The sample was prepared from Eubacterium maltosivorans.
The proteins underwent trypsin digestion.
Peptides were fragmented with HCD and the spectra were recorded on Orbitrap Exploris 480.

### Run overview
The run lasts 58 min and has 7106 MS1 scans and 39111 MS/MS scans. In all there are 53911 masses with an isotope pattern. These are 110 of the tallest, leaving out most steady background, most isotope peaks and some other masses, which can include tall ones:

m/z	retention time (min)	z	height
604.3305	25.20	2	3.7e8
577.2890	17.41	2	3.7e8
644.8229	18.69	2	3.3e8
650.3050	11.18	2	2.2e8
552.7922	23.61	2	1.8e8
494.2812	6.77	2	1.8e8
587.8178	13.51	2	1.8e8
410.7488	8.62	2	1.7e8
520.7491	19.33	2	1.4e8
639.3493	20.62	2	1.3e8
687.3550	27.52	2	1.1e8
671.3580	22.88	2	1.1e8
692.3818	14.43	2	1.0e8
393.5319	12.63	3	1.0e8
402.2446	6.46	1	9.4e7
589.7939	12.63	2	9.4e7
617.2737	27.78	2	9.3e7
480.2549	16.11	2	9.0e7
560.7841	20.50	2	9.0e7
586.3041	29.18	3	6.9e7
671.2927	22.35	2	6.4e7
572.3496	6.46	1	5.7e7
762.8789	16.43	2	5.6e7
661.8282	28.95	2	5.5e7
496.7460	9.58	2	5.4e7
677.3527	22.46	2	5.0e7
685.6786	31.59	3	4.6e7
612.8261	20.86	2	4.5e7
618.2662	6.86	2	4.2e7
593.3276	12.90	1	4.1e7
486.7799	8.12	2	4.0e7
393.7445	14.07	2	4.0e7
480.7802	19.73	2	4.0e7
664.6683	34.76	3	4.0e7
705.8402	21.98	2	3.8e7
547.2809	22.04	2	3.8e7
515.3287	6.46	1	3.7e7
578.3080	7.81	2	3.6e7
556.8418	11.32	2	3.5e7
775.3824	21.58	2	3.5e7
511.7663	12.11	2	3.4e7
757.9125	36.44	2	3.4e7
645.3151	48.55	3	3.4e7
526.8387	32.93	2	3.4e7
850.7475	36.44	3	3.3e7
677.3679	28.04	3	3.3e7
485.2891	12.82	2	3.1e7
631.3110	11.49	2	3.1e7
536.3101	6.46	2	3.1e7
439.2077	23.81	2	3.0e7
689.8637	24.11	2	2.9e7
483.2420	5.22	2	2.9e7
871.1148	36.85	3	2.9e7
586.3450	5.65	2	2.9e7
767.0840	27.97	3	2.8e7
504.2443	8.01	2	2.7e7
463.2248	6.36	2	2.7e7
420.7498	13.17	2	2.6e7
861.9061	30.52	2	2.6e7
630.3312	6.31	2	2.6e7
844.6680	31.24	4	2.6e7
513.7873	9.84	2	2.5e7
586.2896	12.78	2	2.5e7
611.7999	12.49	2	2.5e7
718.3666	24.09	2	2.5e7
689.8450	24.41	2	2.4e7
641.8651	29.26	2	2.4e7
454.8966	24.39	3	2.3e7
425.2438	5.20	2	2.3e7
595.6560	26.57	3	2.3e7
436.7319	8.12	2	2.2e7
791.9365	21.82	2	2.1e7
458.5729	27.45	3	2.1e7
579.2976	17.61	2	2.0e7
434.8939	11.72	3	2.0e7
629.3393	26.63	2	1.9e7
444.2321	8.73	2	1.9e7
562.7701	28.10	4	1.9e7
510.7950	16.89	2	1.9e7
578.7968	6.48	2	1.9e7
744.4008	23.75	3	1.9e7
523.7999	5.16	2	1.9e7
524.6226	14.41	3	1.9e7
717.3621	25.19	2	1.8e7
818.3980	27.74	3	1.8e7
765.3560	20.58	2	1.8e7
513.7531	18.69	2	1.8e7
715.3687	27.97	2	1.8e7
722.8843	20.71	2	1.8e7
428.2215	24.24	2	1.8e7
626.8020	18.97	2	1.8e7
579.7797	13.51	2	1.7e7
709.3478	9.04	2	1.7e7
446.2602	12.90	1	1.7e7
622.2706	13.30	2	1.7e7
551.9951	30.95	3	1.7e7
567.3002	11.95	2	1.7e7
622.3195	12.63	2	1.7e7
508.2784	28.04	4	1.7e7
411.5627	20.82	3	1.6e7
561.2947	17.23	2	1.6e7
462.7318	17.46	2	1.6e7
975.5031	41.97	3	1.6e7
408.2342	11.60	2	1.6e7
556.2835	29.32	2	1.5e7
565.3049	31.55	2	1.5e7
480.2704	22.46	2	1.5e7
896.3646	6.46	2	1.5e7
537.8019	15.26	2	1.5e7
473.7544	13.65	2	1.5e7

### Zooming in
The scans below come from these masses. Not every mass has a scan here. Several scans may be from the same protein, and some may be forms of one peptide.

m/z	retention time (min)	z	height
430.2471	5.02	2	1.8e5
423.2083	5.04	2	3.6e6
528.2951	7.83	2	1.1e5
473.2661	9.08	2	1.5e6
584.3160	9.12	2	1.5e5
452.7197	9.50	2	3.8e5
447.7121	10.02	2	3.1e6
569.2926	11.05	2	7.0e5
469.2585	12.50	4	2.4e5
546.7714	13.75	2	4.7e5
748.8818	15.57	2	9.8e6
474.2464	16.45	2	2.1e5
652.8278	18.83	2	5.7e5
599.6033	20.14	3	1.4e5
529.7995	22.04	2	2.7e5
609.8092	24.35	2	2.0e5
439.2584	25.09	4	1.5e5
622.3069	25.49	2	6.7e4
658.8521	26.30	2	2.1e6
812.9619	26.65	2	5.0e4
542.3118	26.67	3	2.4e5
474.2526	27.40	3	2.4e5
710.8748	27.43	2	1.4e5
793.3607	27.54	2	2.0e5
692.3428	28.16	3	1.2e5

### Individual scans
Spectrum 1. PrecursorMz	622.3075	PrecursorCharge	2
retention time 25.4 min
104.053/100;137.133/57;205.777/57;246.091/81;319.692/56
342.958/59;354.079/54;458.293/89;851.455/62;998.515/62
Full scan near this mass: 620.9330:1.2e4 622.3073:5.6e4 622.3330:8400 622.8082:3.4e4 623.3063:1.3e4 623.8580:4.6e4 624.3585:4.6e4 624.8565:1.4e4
Leading candidate: MNFTYEPLTK - 0.90
Protein: Trimethylamine methyltransferase (CPZ25_018055, A0A4V1GMF8)
Peaks accounted for:
104.05  immonium M
246.09  b2+
458.29  y4+
851.46  y7+
998.52  y8+

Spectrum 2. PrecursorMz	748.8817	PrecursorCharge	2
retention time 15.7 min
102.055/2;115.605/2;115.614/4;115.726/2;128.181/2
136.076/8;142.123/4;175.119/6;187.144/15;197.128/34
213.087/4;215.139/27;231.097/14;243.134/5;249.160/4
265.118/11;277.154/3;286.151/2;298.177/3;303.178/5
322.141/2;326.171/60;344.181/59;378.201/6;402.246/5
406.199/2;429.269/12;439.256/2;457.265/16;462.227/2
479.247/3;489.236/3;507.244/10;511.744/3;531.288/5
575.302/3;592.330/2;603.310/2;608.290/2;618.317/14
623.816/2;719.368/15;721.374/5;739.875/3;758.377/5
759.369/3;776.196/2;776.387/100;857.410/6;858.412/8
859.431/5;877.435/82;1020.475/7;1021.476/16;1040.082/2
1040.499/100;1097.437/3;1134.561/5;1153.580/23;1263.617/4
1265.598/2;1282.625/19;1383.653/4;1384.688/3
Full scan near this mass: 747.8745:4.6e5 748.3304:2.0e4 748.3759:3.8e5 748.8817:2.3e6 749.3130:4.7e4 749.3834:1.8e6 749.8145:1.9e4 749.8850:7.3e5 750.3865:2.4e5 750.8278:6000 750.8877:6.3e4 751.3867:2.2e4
Leading candidate: unassigned

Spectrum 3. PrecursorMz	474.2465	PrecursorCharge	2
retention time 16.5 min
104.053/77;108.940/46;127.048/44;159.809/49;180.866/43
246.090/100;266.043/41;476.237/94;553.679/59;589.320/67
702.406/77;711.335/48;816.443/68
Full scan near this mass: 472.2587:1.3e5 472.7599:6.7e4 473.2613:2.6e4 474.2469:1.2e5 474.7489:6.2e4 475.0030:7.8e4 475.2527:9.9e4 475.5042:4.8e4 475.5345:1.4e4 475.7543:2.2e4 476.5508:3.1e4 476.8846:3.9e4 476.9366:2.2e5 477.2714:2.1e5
Leading candidate: MNILAEEK - 0.99
Protein: Nickel ABC transporter, nickel/metallophore periplasmic binding protein (nikA, A0A4P9C5U5)
Peaks accounted for:
104.05  immonium M
246.09  b2+
476.24  y4+
589.32  y5+
702.41  y6+
816.44  y7+

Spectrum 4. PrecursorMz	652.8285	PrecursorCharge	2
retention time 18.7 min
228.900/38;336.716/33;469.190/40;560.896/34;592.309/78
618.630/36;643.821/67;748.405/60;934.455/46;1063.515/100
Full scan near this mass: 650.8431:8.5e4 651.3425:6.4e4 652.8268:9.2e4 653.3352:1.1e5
Leading candidate: QIEDAGVGMSGLK - 0.90
Protein: Adenylosuccinate synthetase (purA, A0A4P9C7V0)
Peaks accounted for:
469.19  b4-NH3+
592.31  y6+
643.82  parent-H2O++
748.41  y8+
934.46  y10+
1063.52  y11+

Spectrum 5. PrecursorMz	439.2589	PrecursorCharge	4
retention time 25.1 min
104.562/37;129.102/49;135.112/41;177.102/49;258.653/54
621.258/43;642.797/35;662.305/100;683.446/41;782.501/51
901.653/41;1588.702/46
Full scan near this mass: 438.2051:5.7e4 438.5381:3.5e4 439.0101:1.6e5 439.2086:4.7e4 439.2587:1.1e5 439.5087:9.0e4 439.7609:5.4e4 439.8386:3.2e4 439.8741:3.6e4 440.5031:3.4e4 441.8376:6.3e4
Leading candidate: KKLEAIVPVINNQMR isolated at M+1 - 0.85
Protein: Adenylosuccinate synthetase (purA, A0A4P9C7V0)
Peaks accounted for:
129.10  b2++
662.31  y5+
683.45  b6+
782.50  b7+

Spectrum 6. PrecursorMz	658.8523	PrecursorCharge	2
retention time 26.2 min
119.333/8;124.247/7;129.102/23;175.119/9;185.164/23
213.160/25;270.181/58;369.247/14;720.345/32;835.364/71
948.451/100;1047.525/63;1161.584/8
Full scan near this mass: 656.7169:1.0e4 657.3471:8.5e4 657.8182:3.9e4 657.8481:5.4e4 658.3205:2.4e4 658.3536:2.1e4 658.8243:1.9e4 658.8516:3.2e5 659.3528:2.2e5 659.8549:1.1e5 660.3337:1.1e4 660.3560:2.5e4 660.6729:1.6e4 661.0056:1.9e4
Leading candidate: GVIVIDNSSAWR - 0.90
Protein: Aspartate-semialdehyde dehydrogenase (asd, A0A4P9CCV5)
Peaks accounted for:
129.10  a2+
175.12  y1+
185.16  VI-CO internal
213.16  VI internal
270.18  b3+
369.25  b4+
720.35  y6+
835.36  y7+
948.45  y8+
1047.53  y9+

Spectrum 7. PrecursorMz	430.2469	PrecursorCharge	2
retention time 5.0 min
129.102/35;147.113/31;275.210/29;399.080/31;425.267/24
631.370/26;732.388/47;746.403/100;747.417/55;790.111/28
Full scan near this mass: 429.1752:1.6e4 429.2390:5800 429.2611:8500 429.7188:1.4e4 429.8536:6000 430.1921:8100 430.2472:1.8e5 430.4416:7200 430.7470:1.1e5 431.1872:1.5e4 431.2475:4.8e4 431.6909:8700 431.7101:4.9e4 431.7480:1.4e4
Leading candidate: IDDQLKK - 0.90
Protein: Trimethylamine methyltransferase (CPZ25_018055, A0A4V1GMF8)
Peaks accounted for:
129.10  y1-H2O+
147.11  y1+
275.21  y2+
631.37  y5+
746.40  y6+

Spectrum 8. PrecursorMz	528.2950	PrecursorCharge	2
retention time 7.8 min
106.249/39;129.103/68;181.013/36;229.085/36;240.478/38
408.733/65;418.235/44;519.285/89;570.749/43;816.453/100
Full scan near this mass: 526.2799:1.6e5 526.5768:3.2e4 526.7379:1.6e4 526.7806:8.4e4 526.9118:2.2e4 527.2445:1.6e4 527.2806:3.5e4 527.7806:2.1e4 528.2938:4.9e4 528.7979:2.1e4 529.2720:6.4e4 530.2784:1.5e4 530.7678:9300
Leading candidate: [Gln->pyro-Glu]-QKPTVTSGVR - 0.65
Protein: Serine hydroxymethyltransferase (glyA, A0A4P9C8K9), if the peptide is right
Peaks accounted for:
408.73  y8++
418.24  y4+
519.29  y5+
816.45  y8+

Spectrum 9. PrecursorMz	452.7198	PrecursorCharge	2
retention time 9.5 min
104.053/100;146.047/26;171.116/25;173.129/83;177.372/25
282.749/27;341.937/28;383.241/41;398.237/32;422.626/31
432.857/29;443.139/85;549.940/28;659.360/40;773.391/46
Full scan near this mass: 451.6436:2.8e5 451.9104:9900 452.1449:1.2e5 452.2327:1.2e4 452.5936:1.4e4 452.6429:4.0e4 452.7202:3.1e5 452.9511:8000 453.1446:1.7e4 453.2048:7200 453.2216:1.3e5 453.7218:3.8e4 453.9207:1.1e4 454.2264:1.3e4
Leading candidate: MNFEHVK - 0.75
Protein: Serine hydroxymethyltransferase (glyA, A0A4P9C8K9), if the peptide is right
Peaks accounted for:
104.05  immonium M
383.24  y3+
659.36  y5+
773.39  y6+

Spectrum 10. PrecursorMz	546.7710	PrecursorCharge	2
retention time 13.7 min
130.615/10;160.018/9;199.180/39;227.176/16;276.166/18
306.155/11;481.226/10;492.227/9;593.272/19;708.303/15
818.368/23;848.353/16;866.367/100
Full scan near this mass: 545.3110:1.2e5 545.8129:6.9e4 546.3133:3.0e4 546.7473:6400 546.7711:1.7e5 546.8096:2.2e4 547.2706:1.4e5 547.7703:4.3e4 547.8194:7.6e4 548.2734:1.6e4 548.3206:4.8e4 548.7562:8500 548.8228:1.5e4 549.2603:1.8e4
Leading candidate: LLGTDTGEMR - 0.99
Protein: 4-hydroxy-tetrahydrodipicolinate synthase (dapA, A0A4P9CCX2)
Peaks accounted for:
199.18  a2+
227.18  b2+
306.16  y2+
481.23  y9-H2O++
492.23  y4+
593.27  y5+
708.30  y6+
848.35  y8-H2O+
866.37  y8+

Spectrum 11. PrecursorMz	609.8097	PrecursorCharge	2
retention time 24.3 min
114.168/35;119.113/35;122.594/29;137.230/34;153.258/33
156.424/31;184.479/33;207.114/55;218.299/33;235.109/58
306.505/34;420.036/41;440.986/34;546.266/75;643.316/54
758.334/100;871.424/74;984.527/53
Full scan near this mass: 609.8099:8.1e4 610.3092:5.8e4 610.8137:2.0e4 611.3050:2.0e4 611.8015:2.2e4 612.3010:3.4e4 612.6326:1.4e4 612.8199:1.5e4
Leading candidate: SFILDAANPDR - 0.90
Protein: Trimethylamine methyltransferase (CPZ25_018055, A0A4V1GMF8)
Peaks accounted for:
207.11  a2+
235.11  b2+
643.32  y6+
758.33  y7+
871.42  y8+
984.53  y9+

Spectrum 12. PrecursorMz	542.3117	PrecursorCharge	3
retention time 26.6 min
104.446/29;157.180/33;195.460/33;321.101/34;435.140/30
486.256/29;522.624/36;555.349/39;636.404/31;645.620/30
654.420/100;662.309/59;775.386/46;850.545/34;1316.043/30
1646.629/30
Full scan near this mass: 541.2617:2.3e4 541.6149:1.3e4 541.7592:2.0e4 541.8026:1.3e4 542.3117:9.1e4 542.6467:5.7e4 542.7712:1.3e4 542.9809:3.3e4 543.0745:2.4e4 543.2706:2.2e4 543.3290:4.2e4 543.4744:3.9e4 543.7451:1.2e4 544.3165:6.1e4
Leading candidate: KLEAIVPVINNQMR - 0.90
Protein: Adenylosuccinate synthetase (purA, A0A4P9C7V0)
Peaks accounted for:
486.26  y8++
555.35  b5+
636.40  b6-H2O+
654.42  b6+
662.31  y5+
775.39  y6+
850.55  b8+

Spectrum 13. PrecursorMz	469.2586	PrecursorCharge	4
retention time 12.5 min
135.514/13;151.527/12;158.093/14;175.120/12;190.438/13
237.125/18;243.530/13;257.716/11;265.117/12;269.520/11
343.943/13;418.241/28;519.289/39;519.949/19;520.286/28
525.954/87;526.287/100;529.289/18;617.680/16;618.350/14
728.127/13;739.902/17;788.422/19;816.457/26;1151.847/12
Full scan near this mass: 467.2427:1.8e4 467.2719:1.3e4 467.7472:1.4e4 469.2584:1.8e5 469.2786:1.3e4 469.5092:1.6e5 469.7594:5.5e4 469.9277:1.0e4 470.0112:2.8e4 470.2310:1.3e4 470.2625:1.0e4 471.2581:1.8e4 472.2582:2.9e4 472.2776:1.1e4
Leading candidate: NAIPYDKQKPTVTSGVR - 0.90
Protein: Serine hydroxymethyltransferase (glyA, A0A4P9C8K9)
Peaks accounted for:
158.09  a2+
175.12  y1+
418.24  y4+
519.29  y5+
525.95  y14+++
526.29  y14+++ 13C
739.90  y13++
788.42  y14++
816.46  y8+

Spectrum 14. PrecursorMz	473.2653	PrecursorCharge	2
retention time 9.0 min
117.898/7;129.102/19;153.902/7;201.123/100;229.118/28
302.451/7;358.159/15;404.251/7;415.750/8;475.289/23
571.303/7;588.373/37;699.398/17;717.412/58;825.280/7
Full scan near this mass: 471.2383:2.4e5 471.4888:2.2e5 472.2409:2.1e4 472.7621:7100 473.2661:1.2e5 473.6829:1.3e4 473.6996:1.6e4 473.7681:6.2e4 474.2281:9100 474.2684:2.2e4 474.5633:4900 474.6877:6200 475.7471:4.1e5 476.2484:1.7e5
Leading candidate: DLELAKEK - 0.99
Protein: Serine hydroxymethyltransferase (glyA, A0A4P9C8K9)
Peaks accounted for:
129.10  y1-H2O+
201.12  a2+
229.12  b2+
358.16  b3+
404.25  y3+
415.75  y7++
475.29  y4+
588.37  y5+
699.40  y6-H2O+
717.41  y6+

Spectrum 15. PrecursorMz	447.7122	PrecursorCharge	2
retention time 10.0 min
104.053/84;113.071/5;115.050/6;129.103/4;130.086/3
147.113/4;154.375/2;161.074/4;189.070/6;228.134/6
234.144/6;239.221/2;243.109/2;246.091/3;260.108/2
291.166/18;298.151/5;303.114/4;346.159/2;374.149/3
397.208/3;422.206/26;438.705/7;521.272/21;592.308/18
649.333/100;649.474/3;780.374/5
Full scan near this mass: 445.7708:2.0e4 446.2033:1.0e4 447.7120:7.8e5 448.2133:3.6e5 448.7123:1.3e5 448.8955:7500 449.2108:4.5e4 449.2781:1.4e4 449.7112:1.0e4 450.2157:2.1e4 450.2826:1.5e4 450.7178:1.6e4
Leading candidate: GGMGAVMGSK - 0.99
Protein: Aldehyde ferredoxin oxidoreductase (CPZ25_002030, A0A4P9C438)
Peaks accounted for:
104.05  immonium M
115.05  b2+
129.10  y1-H2O+
130.09  y1-NH3+
147.11  y1+
161.07  GM-CO internal
189.07  GM internal
228.13  GAV internal
234.14  y2+
246.09  b3+
260.11  MGA internal
291.17  y3+
303.11  b4+
374.15  b5+
422.21  y4+
438.71  parent-H2O++
521.27  y5+
592.31  y6+
649.33  y7+
780.37  y8+

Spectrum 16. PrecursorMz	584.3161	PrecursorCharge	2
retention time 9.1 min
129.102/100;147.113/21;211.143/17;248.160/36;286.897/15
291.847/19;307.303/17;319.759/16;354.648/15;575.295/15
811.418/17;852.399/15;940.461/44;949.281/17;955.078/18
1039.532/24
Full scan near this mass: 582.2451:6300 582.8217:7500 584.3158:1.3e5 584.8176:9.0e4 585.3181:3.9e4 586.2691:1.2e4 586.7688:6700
Leading candidate: KVEVVSYDTK - 0.99
Protein: Amino acid-binding protein (CPZ25_019040, A0A4P9CEZ6)
Peaks accounted for:
129.10  y1-H2O+
147.11  y1+
211.14  b2-NH3+
248.16  y2+
811.42  y7+
940.46  y8+
1039.53  y9+

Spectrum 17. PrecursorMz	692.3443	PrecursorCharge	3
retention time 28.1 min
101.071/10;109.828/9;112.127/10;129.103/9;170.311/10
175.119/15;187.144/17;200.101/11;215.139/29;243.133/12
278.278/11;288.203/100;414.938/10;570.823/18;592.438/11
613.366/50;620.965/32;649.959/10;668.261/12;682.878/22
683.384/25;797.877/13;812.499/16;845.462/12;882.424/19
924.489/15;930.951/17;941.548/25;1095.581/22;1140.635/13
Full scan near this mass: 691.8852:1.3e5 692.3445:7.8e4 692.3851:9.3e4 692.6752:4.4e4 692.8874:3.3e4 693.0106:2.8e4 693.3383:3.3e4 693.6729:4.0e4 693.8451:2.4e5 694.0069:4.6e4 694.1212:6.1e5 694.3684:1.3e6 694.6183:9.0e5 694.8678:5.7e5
Leading candidate: TIPGINDEDIYHQYQLR - 0.85
Protein: DegT/DnrJ/EryC1/StrS family aminotransferase (CPZ25_005860, A0A4P9C8B2)
Peaks accounted for:
101.07  immonium Q
175.12  y1+
187.14  a2+
215.14  b2+
288.20  y2+
620.97  y15+++
882.42  y14++
930.95  y15++

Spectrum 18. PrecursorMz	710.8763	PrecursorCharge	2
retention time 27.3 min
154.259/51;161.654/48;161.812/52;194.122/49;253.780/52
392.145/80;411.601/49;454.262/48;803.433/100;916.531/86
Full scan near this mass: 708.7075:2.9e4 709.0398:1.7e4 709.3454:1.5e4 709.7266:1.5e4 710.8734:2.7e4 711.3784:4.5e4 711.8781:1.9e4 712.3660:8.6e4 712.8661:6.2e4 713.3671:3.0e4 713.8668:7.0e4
Leading candidate: FEDLLNLDSARK - 0.90
Protein: Adenylosuccinate synthetase (purA, A0A4P9C7V0)
Peaks accounted for:
392.15  b3+
803.43  y7+
916.53  y8+

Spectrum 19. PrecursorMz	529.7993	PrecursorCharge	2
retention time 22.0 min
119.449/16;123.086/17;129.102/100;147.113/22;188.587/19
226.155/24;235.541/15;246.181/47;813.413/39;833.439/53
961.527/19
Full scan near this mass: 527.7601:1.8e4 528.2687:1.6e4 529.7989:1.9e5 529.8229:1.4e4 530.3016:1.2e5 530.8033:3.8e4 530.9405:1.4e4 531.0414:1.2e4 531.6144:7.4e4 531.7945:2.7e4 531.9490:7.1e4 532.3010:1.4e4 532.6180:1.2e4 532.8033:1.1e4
Leading candidate: PKMDILDVK - 0.99
Protein: Large ribosomal subunit protein uL4 (rplD, A0A4P9C855)
Peaks accounted for:
129.10  y1-H2O+
147.11  y1+
226.16  b2+
246.18  y2+
813.41  b7+
833.44  y7+
961.53  y8+

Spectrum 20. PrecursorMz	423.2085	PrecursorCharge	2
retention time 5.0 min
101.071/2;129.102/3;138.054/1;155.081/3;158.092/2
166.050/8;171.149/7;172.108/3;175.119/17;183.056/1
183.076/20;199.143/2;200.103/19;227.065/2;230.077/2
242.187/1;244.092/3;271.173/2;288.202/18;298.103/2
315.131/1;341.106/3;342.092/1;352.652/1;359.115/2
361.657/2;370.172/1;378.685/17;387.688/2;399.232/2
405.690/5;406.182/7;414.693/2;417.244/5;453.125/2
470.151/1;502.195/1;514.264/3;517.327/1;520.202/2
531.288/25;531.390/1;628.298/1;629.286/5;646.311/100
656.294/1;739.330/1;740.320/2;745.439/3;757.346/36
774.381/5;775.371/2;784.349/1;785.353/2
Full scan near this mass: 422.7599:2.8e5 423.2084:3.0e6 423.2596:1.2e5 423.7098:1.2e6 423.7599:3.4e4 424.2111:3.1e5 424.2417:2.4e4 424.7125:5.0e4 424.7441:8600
Leading candidate: AQDNELR - 0.99
Protein: Large ribosomal subunit protein uL4 (rplD, A0A4P9C855)
Peaks accounted for:
101.07  immonium Q
158.09  y1-NH3+
172.11  a2+
175.12  y1+
183.08  b2-NH3+
200.10  b2+
230.08  DN internal
244.09  QD internal
271.17  y2-NH3+
288.20  y2+
298.10  b3-NH3+
315.13  b3+
378.69  y6-H2O++
387.69  y6++
399.23  y3-H2O+
414.69  parent-NH3++
417.24  y3+
514.26  y4-NH3+
531.29  y4+
628.30  y5-H2O+
629.29  y5-NH3+
646.31  y5+
757.35  y6-NH3+
774.38  y6+

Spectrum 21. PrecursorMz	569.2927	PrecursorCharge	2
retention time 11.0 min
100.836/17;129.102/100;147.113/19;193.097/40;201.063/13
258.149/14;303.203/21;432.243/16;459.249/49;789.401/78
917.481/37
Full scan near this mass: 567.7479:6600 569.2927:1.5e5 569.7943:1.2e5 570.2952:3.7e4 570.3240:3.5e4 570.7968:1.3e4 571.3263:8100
Leading candidate: GYKDLEEGVK - 0.99
Protein: Aspartate-semialdehyde dehydrogenase (asd, A0A4P9CCV5)
Peaks accounted for:
129.10  y1-H2O+
147.11  y1+
193.10  a2+
303.20  y3+
432.24  y4+
459.25  y8++
789.40  y7+
917.48  y8+

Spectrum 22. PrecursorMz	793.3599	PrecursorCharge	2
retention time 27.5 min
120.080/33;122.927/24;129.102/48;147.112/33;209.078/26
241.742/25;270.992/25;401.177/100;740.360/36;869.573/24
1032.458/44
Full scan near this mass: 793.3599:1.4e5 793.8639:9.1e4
Leading candidate: REDPEIYEFMEK - 0.90
Protein: Serine hydroxymethyltransferase (glyA, A0A4P9C8K9)
Peaks accounted for:
120.08  immonium F
129.10  y1-H2O+
147.11  y1+
401.18  b3+
740.36  b6+
1032.46  b8+

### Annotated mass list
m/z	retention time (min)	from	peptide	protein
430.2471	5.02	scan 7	IDDQLKK	Trimethylamine methyltransferase (A0A4V1GMF8)
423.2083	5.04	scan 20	AQDNELR	rplD
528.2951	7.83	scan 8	[Gln->pyro-Glu]-QKPTVTSGVR (uncertain)	glyA, if the peptide is right
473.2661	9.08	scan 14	DLELAKEK	glyA
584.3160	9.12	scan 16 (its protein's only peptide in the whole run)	KVEVVSYDTK	Amino acid-binding protein (A0A4P9CEZ6) (rests on one peptide)
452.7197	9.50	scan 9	MNFEHVK (uncertain)	glyA, if the peptide is right
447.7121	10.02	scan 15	GGMGAVMGSK	Aldehyde ferredoxin oxidoreductase (A0A4P9C438)
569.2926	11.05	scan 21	GYKDLEEGVK	asd
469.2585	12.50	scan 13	NAIPYDKQKPTVTSGVR	glyA
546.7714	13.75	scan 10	LLGTDTGEMR	dapA
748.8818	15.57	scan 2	unknown	-
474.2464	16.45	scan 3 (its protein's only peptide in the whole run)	MNILAEEK	nikA (rests on one peptide)
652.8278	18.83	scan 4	QIEDAGVGMSGLK	purA
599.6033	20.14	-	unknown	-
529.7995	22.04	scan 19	PKMDILDVK	rplD
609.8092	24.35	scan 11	SFILDAANPDR	Trimethylamine methyltransferase (A0A4V1GMF8)
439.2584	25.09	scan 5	KKLEAIVPVINNQMR isolated at M+1	purA
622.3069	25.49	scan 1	MNFTYEPLTK	Trimethylamine methyltransferase (A0A4V1GMF8)
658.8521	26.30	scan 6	GVIVIDNSSAWR	asd
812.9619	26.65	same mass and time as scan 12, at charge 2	KLEAIVPVINNQMR	purA
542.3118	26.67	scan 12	KLEAIVPVINNQMR	purA
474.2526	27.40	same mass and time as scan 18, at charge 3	FEDLLNLDSARK	purA
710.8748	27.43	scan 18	FEDLLNLDSARK	purA
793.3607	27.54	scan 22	REDPEIYEFMEK	glyA
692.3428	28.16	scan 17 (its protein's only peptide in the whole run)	TIPGINDEDIYHQYQLR	DegT/DnrJ/EryC1/StrS family aminotransferase (A0A4P9C8B2) (rests on one peptide)

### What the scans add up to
- Scans 1, 7 and 11: 3 peptides of Trimethylamine methyltransferase (CPZ25_018055, A0A4V1GMF8). These scans cover residues 1-10, 69-79 and 436-442 of its 469 residues.
- Scans 4, 5, 12 and 18: 4 peptides of Adenylosuccinate synthetase (purA, A0A4P9C7V0). These scans cover residues 85-97 and 144-169 of its 421 residues.
- Scans 6 and 21: 2 peptides of Aspartate-semialdehyde dehydrogenase (asd, A0A4P9CCV5). These scans cover residues 90-101 and 166-175 of its 332 residues.
- Scans 13, 14 and 22: 3 peptides of Serine hydroxymethyltransferase (glyA, A0A4P9C8K9). These scans cover residues 8-19, 343-359 and 390-397 of its 409 residues. Scans 8 and 9 may belong here too.
- Scans 19 and 20: 2 peptides of Large ribosomal subunit protein uL4 (rplD, A0A4P9C855). These scans cover residues 2-10 and 118-124 of its 206 residues.